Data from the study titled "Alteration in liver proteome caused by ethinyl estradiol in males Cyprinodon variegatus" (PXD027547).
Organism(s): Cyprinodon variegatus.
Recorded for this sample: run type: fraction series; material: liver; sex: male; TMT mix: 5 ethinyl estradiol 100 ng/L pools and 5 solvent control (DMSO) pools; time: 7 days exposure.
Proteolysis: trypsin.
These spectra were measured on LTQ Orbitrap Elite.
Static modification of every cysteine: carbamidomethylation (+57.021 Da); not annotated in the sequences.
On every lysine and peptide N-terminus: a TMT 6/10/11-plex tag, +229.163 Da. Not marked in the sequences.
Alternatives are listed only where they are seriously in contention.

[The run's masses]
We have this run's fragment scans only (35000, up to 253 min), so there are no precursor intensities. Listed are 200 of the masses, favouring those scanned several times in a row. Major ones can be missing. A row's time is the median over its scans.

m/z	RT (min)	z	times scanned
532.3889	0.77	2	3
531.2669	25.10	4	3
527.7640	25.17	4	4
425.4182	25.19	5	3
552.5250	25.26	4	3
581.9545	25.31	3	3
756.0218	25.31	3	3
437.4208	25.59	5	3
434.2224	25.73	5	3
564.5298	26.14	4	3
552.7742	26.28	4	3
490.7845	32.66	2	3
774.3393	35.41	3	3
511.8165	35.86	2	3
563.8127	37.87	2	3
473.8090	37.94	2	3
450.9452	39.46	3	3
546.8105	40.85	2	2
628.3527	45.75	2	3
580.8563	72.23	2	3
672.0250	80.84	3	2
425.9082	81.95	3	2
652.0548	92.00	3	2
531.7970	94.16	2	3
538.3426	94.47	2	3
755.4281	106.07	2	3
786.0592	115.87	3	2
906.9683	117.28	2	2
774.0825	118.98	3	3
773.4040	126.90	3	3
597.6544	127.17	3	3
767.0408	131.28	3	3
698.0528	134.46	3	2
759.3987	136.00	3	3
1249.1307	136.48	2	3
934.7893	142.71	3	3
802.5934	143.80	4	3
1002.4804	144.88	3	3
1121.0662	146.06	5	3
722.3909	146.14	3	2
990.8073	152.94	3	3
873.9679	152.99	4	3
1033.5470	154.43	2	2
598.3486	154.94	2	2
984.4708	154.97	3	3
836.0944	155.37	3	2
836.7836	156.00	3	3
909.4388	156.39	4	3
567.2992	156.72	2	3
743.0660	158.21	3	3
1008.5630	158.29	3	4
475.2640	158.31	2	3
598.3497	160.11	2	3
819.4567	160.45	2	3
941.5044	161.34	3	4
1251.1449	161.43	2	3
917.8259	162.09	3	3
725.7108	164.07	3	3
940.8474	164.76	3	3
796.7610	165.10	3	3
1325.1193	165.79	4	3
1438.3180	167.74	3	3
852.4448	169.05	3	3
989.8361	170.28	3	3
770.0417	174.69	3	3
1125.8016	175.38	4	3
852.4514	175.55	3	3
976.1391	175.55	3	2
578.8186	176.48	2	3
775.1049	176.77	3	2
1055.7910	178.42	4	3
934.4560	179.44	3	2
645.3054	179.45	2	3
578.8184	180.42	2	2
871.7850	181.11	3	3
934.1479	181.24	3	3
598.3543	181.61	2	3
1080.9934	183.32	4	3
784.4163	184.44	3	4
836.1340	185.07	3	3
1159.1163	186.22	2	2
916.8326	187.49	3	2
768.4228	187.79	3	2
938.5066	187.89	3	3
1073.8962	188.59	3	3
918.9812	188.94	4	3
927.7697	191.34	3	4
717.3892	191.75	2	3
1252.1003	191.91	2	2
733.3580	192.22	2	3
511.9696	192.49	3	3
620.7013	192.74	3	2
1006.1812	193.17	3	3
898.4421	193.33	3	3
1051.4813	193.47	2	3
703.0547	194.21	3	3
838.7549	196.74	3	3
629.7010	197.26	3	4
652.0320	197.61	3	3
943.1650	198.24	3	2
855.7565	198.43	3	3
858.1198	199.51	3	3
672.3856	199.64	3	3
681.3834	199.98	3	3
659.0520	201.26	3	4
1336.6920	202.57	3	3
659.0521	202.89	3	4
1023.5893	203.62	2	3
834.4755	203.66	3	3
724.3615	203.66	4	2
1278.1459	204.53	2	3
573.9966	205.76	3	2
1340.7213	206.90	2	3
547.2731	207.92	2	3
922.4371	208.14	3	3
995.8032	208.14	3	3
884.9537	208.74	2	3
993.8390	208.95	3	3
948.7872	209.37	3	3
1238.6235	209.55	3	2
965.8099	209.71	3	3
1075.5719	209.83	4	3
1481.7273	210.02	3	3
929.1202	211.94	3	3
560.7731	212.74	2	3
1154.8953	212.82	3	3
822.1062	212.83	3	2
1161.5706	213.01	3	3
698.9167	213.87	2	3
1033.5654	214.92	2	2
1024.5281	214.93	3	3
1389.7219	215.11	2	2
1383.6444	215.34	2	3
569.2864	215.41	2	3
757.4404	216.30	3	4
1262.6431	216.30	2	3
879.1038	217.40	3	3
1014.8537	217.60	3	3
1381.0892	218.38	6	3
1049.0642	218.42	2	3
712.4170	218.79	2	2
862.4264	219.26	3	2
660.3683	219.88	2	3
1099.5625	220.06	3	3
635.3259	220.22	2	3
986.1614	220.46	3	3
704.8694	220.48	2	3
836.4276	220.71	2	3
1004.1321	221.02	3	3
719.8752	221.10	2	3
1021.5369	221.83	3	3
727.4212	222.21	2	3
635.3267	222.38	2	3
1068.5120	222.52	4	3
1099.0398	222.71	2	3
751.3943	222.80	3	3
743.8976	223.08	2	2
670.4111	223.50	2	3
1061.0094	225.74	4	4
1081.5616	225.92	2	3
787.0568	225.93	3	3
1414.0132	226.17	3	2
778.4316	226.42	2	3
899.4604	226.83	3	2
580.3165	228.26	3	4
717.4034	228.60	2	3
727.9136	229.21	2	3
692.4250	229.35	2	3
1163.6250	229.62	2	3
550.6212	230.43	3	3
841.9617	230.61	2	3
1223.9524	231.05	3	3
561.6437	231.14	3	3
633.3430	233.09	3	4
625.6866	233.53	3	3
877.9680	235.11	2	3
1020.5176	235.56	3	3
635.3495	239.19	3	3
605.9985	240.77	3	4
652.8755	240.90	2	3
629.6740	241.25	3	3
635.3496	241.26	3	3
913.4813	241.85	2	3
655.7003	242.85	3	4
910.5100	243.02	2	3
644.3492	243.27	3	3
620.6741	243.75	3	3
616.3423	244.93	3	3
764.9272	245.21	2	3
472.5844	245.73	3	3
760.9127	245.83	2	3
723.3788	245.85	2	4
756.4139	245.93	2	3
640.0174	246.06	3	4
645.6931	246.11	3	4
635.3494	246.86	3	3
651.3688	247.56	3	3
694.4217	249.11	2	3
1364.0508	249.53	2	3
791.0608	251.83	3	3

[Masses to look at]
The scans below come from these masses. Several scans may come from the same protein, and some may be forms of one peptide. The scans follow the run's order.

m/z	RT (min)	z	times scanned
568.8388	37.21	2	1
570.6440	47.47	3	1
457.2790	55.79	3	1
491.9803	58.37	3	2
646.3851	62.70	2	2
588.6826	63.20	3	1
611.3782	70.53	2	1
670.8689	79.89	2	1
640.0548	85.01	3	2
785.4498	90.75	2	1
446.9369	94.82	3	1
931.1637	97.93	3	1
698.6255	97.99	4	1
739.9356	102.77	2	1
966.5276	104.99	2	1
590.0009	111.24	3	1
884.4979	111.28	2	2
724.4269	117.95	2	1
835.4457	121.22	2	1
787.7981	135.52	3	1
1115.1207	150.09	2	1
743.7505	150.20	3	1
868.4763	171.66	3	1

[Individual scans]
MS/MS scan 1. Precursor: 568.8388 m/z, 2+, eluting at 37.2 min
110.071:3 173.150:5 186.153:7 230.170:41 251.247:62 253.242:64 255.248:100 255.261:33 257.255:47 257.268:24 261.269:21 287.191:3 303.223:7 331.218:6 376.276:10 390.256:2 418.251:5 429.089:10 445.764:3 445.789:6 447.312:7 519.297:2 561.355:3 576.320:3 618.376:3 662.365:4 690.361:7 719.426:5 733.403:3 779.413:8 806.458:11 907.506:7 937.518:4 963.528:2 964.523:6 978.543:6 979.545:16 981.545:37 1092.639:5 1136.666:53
What each peak is: y(1) = 376.276 | y(2) = 447.312 | y(3) = 561.355 | y(4) = 618.376 | y(5) = 719.426 | y(6) = 806.458 | b(1) = 331.218 | b(2) = 418.251 | b(3) = 519.297 | b(4) = 576.320 | b(5) = 690.361 | a(1) = 303.223 | a(2) = 390.256 | a(5) = 662.365 | prec = 1136.666 | intact tag = 230.170
Potential peptides: {"TSTGNAK": "fairly confident, 90%"}

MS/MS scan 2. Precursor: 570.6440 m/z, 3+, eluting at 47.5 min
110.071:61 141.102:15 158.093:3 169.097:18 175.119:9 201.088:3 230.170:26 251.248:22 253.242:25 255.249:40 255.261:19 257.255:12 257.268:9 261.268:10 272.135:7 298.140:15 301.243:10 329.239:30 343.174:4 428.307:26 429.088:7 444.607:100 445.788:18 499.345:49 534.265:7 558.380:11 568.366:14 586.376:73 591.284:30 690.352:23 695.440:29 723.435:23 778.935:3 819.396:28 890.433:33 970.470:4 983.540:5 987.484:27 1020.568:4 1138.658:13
What each peak is: y(1) = 175.119 | y(5) = 534.265 | y(6) = 591.284 | y(7) = 690.352 | y(8) = 819.396 | y(9) = 890.433 | y(10) = 987.484 | b(1) = 329.239 | b(2) = 428.307 | b(3) = 499.345 | b(4) = 586.376 | b(5) = 723.435 | b(8) = 1020.568 | y(1)-NH3 = 158.093 | y(2)-NH3 = 272.135 | y(3)-NH3 = 343.174 | b(4)-H2O = 568.366 | a(1) = 301.243 | a(4) = 558.380 | a(5) = 695.440 | internal PA-CO = 141.102 | internal PA = 169.097 | internal AE = 201.088 | internal PAE = 298.140 | immonium H = 110.071 | intact tag = 230.170
Potential peptides: {"VVASHPAEVGSSANR": "confident, 99%"}

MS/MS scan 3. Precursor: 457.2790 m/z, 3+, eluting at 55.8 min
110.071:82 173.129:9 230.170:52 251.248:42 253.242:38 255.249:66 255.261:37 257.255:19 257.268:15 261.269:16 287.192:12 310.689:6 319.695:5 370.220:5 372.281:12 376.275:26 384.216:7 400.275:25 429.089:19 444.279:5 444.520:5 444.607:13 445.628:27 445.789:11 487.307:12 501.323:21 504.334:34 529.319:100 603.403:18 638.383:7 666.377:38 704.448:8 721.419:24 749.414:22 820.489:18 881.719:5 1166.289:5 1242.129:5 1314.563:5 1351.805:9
What each peak is: y(1) = 376.275 | y(2) = 504.334 | y(3) = 603.403 | y(4) = 704.448 | b(1) = 287.192 | b(2) = 400.275 | b(3) = 529.319 | b(4) = 666.377 | b(5)^2 = 384.216 | y(2)-NH3 = 487.307 | b(5)-H2O = 749.414 | a(2) = 372.281 | a(3) = 501.323 | a(4) = 638.383 | immonium H = 110.071 | intact tag = 230.170
Potential peptides: {"GLEHTVQK": "confident, 99%"}

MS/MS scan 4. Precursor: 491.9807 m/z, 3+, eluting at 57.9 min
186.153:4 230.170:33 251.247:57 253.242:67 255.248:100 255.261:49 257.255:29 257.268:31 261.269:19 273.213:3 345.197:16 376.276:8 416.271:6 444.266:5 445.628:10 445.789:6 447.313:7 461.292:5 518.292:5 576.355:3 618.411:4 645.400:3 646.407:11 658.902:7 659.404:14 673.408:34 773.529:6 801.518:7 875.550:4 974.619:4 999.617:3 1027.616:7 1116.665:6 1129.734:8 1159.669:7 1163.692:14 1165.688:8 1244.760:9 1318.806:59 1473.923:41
What each peak is: y(1) = 376.276 | y(2) = 447.313 | y(3) = 576.355 | y(4) = 673.408 | y(6) = 1129.734 | b(1) = 345.197 | b(2) = 444.266 | b(3) = 801.518 | b(5) = 1027.616 | a(2) = 416.271 | a(3) = 773.529 | a(5) = 999.617 | prec = 1473.923 | intact tag = 230.170
Potential peptides: {"DVKPEAK": "fairly confident, 90%"}

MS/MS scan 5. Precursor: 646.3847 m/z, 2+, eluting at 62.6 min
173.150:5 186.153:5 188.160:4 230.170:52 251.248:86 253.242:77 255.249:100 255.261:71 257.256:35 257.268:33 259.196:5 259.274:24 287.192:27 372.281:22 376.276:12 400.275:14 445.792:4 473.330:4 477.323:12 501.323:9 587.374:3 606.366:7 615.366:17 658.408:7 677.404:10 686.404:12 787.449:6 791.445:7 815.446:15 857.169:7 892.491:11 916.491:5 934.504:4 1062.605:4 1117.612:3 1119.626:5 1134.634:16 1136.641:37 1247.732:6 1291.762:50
What each peak is: y(1) = 376.276 | y(2) = 477.323 | y(3) = 606.366 | y(4) = 677.404 | y(5) = 791.445 | y(6) = 892.491 | b(1) = 287.192 | b(2) = 400.275 | b(3) = 501.323 | b(4) = 615.366 | b(5) = 686.404 | b(6) = 815.446 | b(7) = 916.491 | a(1) = 259.196 | a(2) = 372.281 | a(3) = 473.330 | a(4) = 587.374 | a(5) = 658.408 | a(6) = 787.449 | prec = 1291.762 | intact tag = 230.170
Potential peptides: {"GITNAETK": "confident, 99%"}

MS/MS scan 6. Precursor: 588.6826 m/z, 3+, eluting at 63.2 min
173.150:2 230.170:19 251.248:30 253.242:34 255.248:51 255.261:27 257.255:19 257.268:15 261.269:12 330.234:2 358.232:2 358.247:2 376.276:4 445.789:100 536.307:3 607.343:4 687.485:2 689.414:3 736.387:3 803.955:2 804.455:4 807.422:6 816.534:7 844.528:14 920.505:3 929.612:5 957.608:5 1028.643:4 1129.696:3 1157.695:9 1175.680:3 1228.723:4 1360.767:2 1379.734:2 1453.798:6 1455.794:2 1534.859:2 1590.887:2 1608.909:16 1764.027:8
What each peak is: y(1) = 376.276 | y(2) = 536.307 | y(3) = 607.343 | y(4) = 736.387 | y(5) = 807.422 | y(6) = 920.505 | b(1) = 358.232 | b(2)^2 = 358.247 | b(3) = 844.528 | b(4) = 957.608 | b(5) = 1028.643 | b(6) = 1157.695 | b(7) = 1228.723 | a(1) = 330.234 | a(2) = 687.485 | a(3) = 816.534 | a(4) = 929.612 | a(6) = 1129.696 | prec = 1764.027 | intact tag = 230.170
Potential peptides: {"QKEIAEACK": "confident, 99%"}

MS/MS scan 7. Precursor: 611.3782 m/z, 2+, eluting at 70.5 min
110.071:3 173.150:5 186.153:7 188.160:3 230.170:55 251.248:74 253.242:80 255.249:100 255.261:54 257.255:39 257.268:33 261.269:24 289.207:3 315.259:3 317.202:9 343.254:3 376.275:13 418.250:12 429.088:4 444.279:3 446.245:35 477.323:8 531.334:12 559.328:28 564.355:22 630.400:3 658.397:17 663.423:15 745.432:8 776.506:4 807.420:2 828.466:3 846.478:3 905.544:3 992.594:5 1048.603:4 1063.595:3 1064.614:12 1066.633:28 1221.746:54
What each peak is: y(1) = 376.275 | y(2) = 477.323 | y(3) = 564.355 | y(4) = 663.423 | y(5) = 776.506 | y(6) = 905.544 | b(1) = 317.202 | b(2) = 446.245 | b(3) = 559.328 | b(4) = 658.397 | b(5) = 745.432 | b(6) = 846.478 | b(6)-H2O = 828.466 | a(1) = 289.207 | a(2) = 418.250 | a(3) = 531.334 | a(4) = 630.400 | prec = 1221.746 | intact tag = 230.170
Potential peptides: {"SEIVSTK": "fairly confident, 95%"}

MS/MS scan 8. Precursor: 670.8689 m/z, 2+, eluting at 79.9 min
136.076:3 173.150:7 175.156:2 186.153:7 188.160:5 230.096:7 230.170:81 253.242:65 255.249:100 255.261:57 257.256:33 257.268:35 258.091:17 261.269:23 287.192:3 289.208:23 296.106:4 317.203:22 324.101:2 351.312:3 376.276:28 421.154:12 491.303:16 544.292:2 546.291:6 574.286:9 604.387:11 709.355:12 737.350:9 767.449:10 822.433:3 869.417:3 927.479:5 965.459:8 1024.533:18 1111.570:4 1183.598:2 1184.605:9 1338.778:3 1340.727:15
What each peak is: y(1) = 376.276 | y(2) = 491.303 | y(3) = 604.387 | y(4) = 767.449 | y(5) = 927.479 | y(6) = 1024.533 | b(1) = 317.203 | b(3) = 574.286 | b(4) = 737.350 | b(6) = 965.459 | a(1) = 289.208 | a(3) = 546.291 | a(4) = 709.355 | prec = 1340.727 | internal PCY = 421.154 | immonium Y = 136.076 | intact tag = 230.170
Potential peptides: {"SPCYIDK": "confident, 99%"}

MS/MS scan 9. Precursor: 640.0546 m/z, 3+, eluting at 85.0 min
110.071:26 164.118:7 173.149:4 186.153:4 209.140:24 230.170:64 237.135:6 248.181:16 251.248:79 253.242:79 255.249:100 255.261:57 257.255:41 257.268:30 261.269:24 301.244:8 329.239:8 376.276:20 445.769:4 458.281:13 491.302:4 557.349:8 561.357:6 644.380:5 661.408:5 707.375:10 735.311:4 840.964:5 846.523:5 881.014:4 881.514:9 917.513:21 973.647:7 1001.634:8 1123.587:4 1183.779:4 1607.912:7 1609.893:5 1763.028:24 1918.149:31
What each peak is: y(1) = 376.276 | y(2) = 491.302 | y(4) = 707.375 | y(6) = 917.513 | b(1) = 329.239 | b(2) = 458.281 | b(3) = 557.349 | b(4) = 644.380 | b(5) = 1001.634 | a(1) = 301.244 | a(5) = 973.647 | prec = 1918.149 | intact tag = 230.170
Potential peptides: {"VEVSKPISEDK": "fairly confident, 90%"}

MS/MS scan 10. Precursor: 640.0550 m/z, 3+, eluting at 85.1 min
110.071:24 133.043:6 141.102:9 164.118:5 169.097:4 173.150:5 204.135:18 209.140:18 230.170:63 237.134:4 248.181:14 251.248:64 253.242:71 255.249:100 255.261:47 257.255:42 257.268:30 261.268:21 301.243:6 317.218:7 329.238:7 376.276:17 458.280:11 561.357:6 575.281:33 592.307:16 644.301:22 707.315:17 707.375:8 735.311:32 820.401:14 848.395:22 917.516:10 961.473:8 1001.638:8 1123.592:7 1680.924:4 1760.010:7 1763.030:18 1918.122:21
Same precursor as scan 9 and at about the same time. The peaks in common include scan 9's b(1), b(2), b(5), y(1), y(4) and y(6).
What each peak is: y(1) = 376.276 | y(4) = 707.375 | y(6) = 917.516 | b(1) = 329.238 | b(2) = 458.280 | b(5) = 1001.638 | a(1) = 301.243 | intact tag = 230.170
Potential peptides: {"VEVSKPISEDK": "fairly confident, 90%"}

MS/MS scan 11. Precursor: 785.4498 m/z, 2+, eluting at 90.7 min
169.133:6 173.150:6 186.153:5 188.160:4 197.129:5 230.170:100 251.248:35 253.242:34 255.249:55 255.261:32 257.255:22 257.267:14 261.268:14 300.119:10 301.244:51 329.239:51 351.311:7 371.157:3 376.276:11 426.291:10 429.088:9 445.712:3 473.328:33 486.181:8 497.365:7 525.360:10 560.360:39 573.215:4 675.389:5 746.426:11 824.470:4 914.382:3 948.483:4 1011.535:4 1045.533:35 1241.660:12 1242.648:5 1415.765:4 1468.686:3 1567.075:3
What each peak is: y(1) = 376.276 | y(2) = 473.328 | y(3) = 560.360 | y(4) = 675.389 | y(5) = 746.426 | y(7) = 948.483 | y(8) = 1045.533 | y(10) = 1241.660 | b(1) = 329.239 | b(2) = 426.291 | b(3) = 525.360 | b(6) = 824.470 | a(1) = 301.244 | a(3) = 497.365 | internal PV-CO = 169.133 | internal PV = 197.129 | internal PSD = 300.119 | internal PSDA = 371.157 | internal PSDAD = 486.181 | internal PSDADS = 573.215 | intact tag = 230.170
Potential peptides: {"VPVPSDADSPK": "confident, 99%"}

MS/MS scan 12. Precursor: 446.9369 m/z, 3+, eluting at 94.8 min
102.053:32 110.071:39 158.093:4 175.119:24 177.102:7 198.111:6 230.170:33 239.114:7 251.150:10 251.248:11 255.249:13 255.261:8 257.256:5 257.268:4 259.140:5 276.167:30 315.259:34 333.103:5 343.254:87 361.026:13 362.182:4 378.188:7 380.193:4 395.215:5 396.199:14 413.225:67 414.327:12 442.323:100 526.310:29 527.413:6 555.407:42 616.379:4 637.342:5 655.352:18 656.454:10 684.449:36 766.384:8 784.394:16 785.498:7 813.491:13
What each peak is: y(1) = 175.119 | y(2) = 276.167 | y(3) = 413.225 | y(4) = 526.310 | y(5) = 655.352 | y(6) = 784.394 | b(1) = 343.254 | b(2) = 442.323 | b(3) = 555.407 | b(4) = 684.449 | b(5) = 813.491 | y(1)-NH3 = 158.093 | y(2)-NH3 = 259.140 | y(3)-H2O = 395.215 | y(3)-NH3 = 396.199 | y(3)-H2O^2 = 198.111 | y(5)-H2O = 637.342 | y(6)-H2O = 766.384 | a(1) = 315.259 | a(2) = 414.327 | a(3) = 527.413 | a(4) = 656.454 | a(5) = 785.498 | internal HT = 239.114 | internal LH = 251.150 | internal ELH-H2O = 362.182 | internal ELH = 380.193 | immonium H = 110.071 | intact tag = 230.170
Potential peptides: {"IVLEELHTR": "confident, 99%"}

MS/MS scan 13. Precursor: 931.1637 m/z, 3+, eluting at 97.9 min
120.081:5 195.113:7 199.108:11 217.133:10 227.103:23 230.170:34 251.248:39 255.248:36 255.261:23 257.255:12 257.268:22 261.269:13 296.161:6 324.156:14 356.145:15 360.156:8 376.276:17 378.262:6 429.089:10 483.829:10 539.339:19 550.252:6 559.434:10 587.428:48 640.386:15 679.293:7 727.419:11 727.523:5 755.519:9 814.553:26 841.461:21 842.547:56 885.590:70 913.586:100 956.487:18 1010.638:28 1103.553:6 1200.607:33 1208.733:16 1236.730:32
What each peak is: y(1) = 376.276 | y(2) = 539.339 | y(3) = 640.386 | y(4) = 727.419 | y(5) = 841.461 | y(6) = 956.487 | y(7) = 1103.553 | y(8) = 1200.607 | b(1) = 587.428 | b(3) = 755.519 | b(3)^2 = 378.262 | b(4) = 842.547 | b(5) = 913.586 | b(6) = 1010.638 | b(8) = 1236.730 | a(1) = 559.434 | a(3) = 727.523 | a(4) = 814.553 | a(5) = 885.590 | a(8) = 1208.733 | internal PP = 195.113 | internal PE-CO = 199.108 | internal PE = 227.103 | internal PPE = 324.156 | internal EPE = 356.145 | internal PFD = 360.156 | internal PPEPE = 550.252 | internal PPEPEE = 679.293 | immonium F = 120.081 | intact tag = 230.170
Potential peptides: {"KPASAPPEPEEPFDNSTYK": "confident, 99%"}

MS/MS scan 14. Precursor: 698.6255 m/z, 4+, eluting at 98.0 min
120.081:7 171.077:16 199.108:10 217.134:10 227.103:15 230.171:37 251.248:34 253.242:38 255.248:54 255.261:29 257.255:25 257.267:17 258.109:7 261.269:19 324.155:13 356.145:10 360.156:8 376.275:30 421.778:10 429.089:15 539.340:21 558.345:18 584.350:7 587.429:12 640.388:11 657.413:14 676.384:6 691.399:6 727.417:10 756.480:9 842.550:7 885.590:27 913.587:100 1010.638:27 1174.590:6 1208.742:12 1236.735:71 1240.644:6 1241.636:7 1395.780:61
Same neutral mass as scan 13, in a different charge state and at about the same time. Shared peaks include scan 13's b(4), b(5), b(6), b(8), y(1), y(2), y(3) and y(4).
What each peak is: y(1) = 376.275 | y(2) = 539.340 | y(3) = 640.388 | y(4) = 727.417 | b(1) = 587.429 | b(4) = 842.550 | b(4)^2 = 421.778 | b(5) = 913.587 | b(6) = 1010.638 | b(8) = 1236.735 | a(5) = 885.590 | a(8) = 1208.742 | internal PPE = 324.155 | internal EPE = 356.145 | internal PFD = 360.156 | immonium F = 120.081 | intact tag = 230.171
Potential peptides: {"KPASAPPEPEEPFDNSTYK": "confident, 99%"}

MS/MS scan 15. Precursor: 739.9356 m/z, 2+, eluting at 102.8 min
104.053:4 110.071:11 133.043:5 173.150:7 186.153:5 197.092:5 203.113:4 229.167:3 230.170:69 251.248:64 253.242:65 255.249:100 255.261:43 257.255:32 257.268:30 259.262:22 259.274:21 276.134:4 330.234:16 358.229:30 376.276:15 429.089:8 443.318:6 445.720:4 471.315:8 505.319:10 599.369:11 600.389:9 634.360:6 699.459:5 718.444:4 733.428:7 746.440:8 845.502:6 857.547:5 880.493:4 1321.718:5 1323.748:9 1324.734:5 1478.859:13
What each peak is: y(1) = 376.276 | y(2) = 505.319 | y(3) = 634.360 | y(4) = 733.428 | y(5) = 880.493 | b(1) = 358.229 | b(2) = 471.315 | b(3) = 599.369 | b(4) = 746.440 | b(5) = 845.502 | a(1) = 330.234 | a(2) = 443.318 | a(4) = 718.444 | prec = 1478.859 | intact tag = 230.170
Potential peptides: {"QIQFVEEK": "confident, 99%"}

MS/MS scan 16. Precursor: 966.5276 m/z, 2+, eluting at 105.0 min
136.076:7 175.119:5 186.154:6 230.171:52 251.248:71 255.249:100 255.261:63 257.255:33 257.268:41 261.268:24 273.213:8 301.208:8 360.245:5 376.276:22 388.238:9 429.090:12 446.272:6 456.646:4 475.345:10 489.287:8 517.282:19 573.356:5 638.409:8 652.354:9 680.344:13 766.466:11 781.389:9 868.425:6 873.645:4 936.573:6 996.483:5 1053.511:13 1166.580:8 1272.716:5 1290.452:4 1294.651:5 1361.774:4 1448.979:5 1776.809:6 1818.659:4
What each peak is: y(1) = 376.276 | y(2) = 475.345 | y(3) = 638.409 | y(4) = 766.466 | y(6) = 936.573 | b(1) = 301.208 | b(2) = 388.238 | b(3) = 517.282 | b(4) = 680.344 | b(5) = 781.389 | b(6) = 868.425 | b(7) = 996.483 | b(8) = 1053.511 | b(9) = 1166.580 | b(10) = 1294.651 | a(1) = 273.213 | a(2) = 360.245 | a(3) = 489.287 | a(4) = 652.354 | immonium Y = 136.076 | intact tag = 230.171
Potential peptides: {"ASEYTSQGLQYVK": "confident, 99%"}

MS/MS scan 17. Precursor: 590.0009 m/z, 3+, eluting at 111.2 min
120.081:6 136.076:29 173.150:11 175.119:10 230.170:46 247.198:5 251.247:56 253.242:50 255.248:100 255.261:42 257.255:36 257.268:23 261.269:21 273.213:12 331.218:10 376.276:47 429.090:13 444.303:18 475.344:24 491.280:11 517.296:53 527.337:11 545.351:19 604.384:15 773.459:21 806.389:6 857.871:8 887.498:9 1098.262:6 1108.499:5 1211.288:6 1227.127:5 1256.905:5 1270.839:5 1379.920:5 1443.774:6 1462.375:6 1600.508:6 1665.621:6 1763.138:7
What each peak is: y(1) = 376.276 | y(2) = 475.344 | y(3) = 604.384 | b(1) = 331.218 | b(2) = 444.303 | b(3) = 545.351 | b(5) = 773.459 | b(6) = 887.498 | b(3)-H2O = 527.337 | immonium Y = 136.076 | intact tag = 230.170
Potential peptides: {"TITLDNNYEVK": "confident, 99%"}

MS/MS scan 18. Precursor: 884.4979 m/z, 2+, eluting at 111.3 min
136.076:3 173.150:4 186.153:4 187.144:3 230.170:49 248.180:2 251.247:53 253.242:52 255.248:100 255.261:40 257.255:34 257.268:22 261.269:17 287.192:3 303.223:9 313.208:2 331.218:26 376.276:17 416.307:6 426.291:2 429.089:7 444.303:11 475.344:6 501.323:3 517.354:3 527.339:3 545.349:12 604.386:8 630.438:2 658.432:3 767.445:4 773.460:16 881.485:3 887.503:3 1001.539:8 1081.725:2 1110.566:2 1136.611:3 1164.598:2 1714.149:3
The same neutral mass as scan 17, at another charge and at about the same time. Recurring here: scan 17's b(1), b(2), b(3), b(5), b(6), y(1), y(2) and y(3).
What each peak is: y(1) = 376.276 | y(2) = 475.344 | y(3) = 604.386 | y(4) = 767.445 | y(5) = 881.485 | y(7) = 1110.566 | b(1) = 331.218 | b(2) = 444.303 | b(3) = 545.349 | b(4) = 658.432 | b(5) = 773.460 | b(6) = 887.503 | b(7) = 1001.539 | b(8) = 1164.598 | b(2)-H2O = 426.291 | b(3)-H2O = 527.339 | a(1) = 303.223 | a(2) = 416.307 | a(3) = 517.354 | a(4) = 630.438 | a(8) = 1136.611 | immonium Y = 136.076 | intact tag = 230.170
Potential peptides: {"TITLDNNYEVK": "confident, 99%"}

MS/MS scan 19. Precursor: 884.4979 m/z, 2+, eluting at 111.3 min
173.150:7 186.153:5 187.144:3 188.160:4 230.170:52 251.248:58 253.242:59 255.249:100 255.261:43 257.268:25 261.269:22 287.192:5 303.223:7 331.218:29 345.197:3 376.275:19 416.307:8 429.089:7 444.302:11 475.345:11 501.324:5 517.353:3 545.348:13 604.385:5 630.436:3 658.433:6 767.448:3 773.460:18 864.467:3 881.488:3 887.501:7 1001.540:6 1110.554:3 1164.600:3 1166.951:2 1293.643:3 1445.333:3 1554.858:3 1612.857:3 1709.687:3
The same precursor as scan 18 and at about the same time. Recurring here: scan 18's b(7), b(8), y(1), y(2), y(3), y(4), y(5) and y(7).
What each peak is: y(1) = 376.275 | y(2) = 475.345 | y(3) = 604.385 | y(4) = 767.448 | y(5) = 881.488 | y(7) = 1110.554 | b(1) = 331.218 | b(2) = 444.302 | b(3) = 545.348 | b(4) = 658.433 | b(5) = 773.460 | b(6) = 887.501 | b(7) = 1001.540 | b(8) = 1164.600 | b(9) = 1293.643 | y(5)-NH3 = 864.467 | a(1) = 303.223 | a(2) = 416.307 | a(3) = 517.353 | a(4) = 630.436 | intact tag = 230.170
Potential peptides: {"TITLDNNYEVK": "confident, 99%"}

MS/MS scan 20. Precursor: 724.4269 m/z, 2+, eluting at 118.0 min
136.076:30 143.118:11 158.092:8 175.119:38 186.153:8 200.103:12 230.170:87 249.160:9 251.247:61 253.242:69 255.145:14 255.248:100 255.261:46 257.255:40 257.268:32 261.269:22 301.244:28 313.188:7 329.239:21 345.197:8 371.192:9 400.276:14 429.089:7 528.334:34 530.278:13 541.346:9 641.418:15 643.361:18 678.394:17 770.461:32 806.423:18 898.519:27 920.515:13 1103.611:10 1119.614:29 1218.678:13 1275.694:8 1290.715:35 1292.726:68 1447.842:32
What each peak is: y(1) = 175.119 | y(5) = 678.394 | y(7) = 920.515 | y(9) = 1119.614 | b(1) = 329.239 | b(2) = 400.276 | b(3) = 528.334 | b(4) = 641.418 | b(5) = 770.461 | b(6) = 898.519 | y(1)-NH3 = 158.092 | a(1) = 301.244 | prec = 1447.842 | internal AQL = 313.188 | internal QLE = 371.192 | immonium Y = 136.076 | intact tag = 230.170
Potential peptides: {"VAQLEQVYIR": "confident, 99%"}

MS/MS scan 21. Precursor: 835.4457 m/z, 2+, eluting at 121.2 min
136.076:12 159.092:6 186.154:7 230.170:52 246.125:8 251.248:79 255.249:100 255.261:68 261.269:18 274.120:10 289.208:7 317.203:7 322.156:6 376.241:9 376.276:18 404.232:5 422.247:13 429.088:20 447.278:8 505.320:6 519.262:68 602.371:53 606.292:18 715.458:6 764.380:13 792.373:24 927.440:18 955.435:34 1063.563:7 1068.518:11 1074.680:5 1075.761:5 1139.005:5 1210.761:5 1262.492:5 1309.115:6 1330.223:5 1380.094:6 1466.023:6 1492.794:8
What each peak is: y(1) = 376.276 | y(2) = 505.320 | y(3) = 602.371 | y(4) = 715.458 | b(1) = 317.203 | b(2) = 404.232 | b(3) = 519.262 | b(4) = 606.292 | b(5) = 792.373 | b(6) = 955.435 | b(7) = 1068.518 | a(1) = 289.208 | a(2) = 376.241 | a(5) = 764.380 | a(6) = 927.440 | immonium Y = 136.076 | immonium W = 159.092 | intact tag = 230.170
Potential peptides: {"SSN[Deamidated]SWYIPEK": "confident, 99%"}

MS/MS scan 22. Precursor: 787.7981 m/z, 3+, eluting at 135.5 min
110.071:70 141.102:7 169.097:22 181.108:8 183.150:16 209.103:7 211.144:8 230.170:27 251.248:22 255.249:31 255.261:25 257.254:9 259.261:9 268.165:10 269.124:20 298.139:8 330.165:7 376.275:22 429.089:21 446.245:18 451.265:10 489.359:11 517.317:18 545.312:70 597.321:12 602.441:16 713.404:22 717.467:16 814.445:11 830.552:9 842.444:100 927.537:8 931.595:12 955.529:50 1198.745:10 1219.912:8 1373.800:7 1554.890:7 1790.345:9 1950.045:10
What each peak is: y(1) = 376.275 | y(2) = 489.359 | y(3) = 602.441 | y(4) = 717.467 | y(5) = 830.552 | y(6) = 931.595 | y(9) = 1198.745 | b(2) = 446.245 | b(3) = 545.312 | b(5) = 713.404 | b(6) = 842.444 | b(7) = 955.529 | a(3) = 517.317 | a(6) = 814.445 | a(7) = 927.537 | internal PA-CO = 141.102 | internal PA = 169.097 | internal HA-CO = 181.108 | internal HA = 209.103 | internal VPA = 268.165 | internal PAE = 298.139 | internal TID = 330.165 | internal PAVTID = 597.321 | immonium H = 110.071 | intact tag = 230.170
Potential peptides: {"ESVPAEIHAPAVTIDIIK": "confident, 99%"}

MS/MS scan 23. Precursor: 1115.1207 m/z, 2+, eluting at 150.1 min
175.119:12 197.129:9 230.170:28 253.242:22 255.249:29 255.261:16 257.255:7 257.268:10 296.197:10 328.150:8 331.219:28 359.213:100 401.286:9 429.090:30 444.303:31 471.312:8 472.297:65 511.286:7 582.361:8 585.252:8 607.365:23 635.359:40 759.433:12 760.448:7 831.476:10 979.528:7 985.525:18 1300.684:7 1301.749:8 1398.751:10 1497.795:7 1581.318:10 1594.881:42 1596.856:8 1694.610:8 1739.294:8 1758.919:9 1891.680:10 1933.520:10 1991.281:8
What each peak is: y(1) = 175.119 | y(3) = 401.286 | y(6) = 759.433 | y(8) = 985.525 | y(13) = 1398.751 | y(15) = 1594.881 | b(1) = 359.213 | b(2) = 472.297 | b(3) = 635.359 | b(5) = 831.476 | a(1) = 331.219 | a(2) = 444.303 | a(3) = 607.365 | internal PV = 197.129 | internal PVV = 296.197 | internal PET = 328.150 | internal PVVTGG = 511.286 | internal PETQE = 585.252 | intact tag = 230.170
Potential peptides: {"ELYPVVTGGVPETQELLR": "fairly confident, 90%"}

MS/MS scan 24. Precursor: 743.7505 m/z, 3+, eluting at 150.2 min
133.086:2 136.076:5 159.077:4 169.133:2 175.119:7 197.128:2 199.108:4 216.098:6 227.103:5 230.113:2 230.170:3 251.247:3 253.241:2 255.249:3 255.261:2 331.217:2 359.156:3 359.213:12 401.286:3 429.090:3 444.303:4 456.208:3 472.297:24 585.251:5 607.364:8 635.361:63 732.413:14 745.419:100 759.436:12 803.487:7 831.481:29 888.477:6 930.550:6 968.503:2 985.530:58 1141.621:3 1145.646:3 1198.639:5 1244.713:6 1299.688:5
Same neutral mass as scan 23, at another charge and at about the same time. Recurring here: scan 23's b(1), b(2), b(3), b(5), y(1), y(3), y(6) and y(8).
What each peak is: y(1) = 175.119 | y(3) = 401.286 | y(6) = 759.436 | y(7) = 888.477 | y(8) = 985.530 | y(10) = 1141.621 | y(11) = 1198.639 | y(12) = 1299.688 | b(1) = 359.213 | b(2) = 472.297 | b(3) = 635.361 | b(4) = 732.413 | b(5) = 831.481 | b(6) = 930.550 | b(9) = 1145.646 | b(10) = 1244.713 | y(8)-NH3 = 968.503 | a(1) = 331.217 | a(2) = 444.303 | a(3) = 607.364 | a(5) = 803.487 | internal TG = 159.077 | internal PV-CO = 169.133 | internal PV = 197.128 | internal PE-CO = 199.108 | internal TGG = 216.098 | internal PE = 227.103 | internal TQ = 230.113 | internal ETQ = 359.156 | internal PETQ = 456.208 | internal PETQE = 585.251 | immonium Y = 136.076 | intact tag = 230.170
Potential peptides: {"ELYPVVTGGVPETQELLR": "confident, 99%"}

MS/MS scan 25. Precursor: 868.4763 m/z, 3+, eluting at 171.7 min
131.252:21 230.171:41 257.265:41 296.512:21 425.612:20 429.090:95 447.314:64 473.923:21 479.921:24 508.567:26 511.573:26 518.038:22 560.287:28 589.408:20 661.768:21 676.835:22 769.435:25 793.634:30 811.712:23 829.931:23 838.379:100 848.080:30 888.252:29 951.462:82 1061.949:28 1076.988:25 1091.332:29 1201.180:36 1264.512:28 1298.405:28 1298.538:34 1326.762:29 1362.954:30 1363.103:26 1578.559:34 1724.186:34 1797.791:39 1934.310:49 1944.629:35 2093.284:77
What each peak is: y(2) = 447.314 | b(3) = 560.287 | b(5) = 838.379 | b(6) = 951.462 | intact tag = 230.171
Potential peptides: {"DSQYDLVLADPAMGPGALIAK": "tentative, 60%"}

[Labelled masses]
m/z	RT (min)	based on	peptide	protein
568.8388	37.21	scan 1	TSTGNAK	AP-1 complex subunit mu-2 (A0A3Q2EE59)
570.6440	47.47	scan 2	VVASHPAEVGSSANR	NADH:ubiquinone oxidoreductase subunit V3 (A0A3Q2CRY7)
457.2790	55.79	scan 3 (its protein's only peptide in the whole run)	GLEHTVQK	Elastin microfibril interfacer 1b (A0A3Q2C848) (rests on one peptide)
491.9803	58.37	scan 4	DVKPEAK	Aldehyde dehydrogenase (A0A3Q2CZ18)
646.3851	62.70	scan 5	GITNAETK	NADH:ubiquinone oxidoreductase subunit V3 (A0A3Q2CRY7)
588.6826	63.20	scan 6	QKEIAEACK	Aldehyde dehydrogenase (A0A3Q2CZ18)
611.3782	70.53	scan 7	SEIVSTK	NADH:ubiquinone oxidoreductase subunit V3 (A0A3Q2CRY7)
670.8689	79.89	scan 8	SPCYIDK	Aldehyde dehydrogenase (A0A3Q2CZ18)
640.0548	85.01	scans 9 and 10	VEVSKPISEDK	NADH:ubiquinone oxidoreductase subunit V3 (A0A3Q2CRY7)
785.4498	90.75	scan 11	VPVPSDADSPK	AP-1 complex subunit mu-2 (A0A3Q2EE59)
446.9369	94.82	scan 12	IVLEELHTR	UDP-glucuronosyltransferase (A0A3Q2DZR8)
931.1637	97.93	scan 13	KPASAPPEPEEPFDNSTYK	a variant or close relative of NADH:ubiquinone oxidoreductase subunit V3 (A0A3Q2CRY7)
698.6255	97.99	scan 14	KPASAPPEPEEPFDNSTYK	a variant or close relative of NADH:ubiquinone oxidoreductase subunit V3 (A0A3Q2CRY7)
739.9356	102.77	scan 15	QIQFVEEK	Adenosylhomocysteinase like 1 (A0A3Q2CCV2)
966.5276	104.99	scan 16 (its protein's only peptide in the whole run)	ASEYTSQGLQYVK	MICOS complex subunit MIC13 (A0A3Q2EAH9) (rests on one peptide)
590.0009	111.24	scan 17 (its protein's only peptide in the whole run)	TITLDNNYEVK	Pre-mRNA-processing factor 19 (A0A3Q2CVW4) (rests on one peptide)
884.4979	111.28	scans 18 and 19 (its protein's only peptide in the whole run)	TITLDNNYEVK	Pre-mRNA-processing factor 19 (A0A3Q2CVW4) (rests on one peptide)
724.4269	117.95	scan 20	VAQLEQVYIR	Small nuclear ribonucleoprotein Sm D3 (A0A3Q2C6V9)
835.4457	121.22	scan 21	SSN[Deamidated]SWYIPEK	UDP-glucuronosyltransferase (A0A3Q2DZR8)
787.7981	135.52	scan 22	ESVPAEIHAPAVTIDIIK	NADH:ubiquinone oxidoreductase subunit V3 (A0A3Q2CRY7)
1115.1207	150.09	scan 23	ELYPVVTGGVPETQELLR	Aldehyde dehydrogenase (A0A3Q2CZ18)
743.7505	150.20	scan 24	ELYPVVTGGVPETQELLR	Aldehyde dehydrogenase (A0A3Q2CZ18)
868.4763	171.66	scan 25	DSQYDLVLADPAMGPGALIAK (uncertain)	UDP-glucuronosyltransferase (A0A3Q2DZR8), if the peptide is right

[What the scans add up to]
- Scans 1 and 11: 2 peptides of AP-1 complex subunit mu-2 (A0A3Q2EE59). These scans cover residues 288-298 and 301-307 of its 398 residues.
- Scans 2, 5, 7, 9, 10, 13, 14 and 22: 6 peptides of NADH:ubiquinone oxidoreductase subunit V3 (A0A3Q2CRY7) or of its close relatives.
- Scans 4, 6, 8, 23 and 24: 4 peptides of Aldehyde dehydrogenase (A0A3Q2CZ18). These scans cover residues 41-49, 161-178, 215-221 and 323-329 of its 489 residues.
- Scans 12 and 21: 2 peptides of UDP-glucuronosyltransferase (A0A3Q2DZR8). These scans cover residues 43-51 and 60-69 of its 529 residues. Scan 25 may belong here too.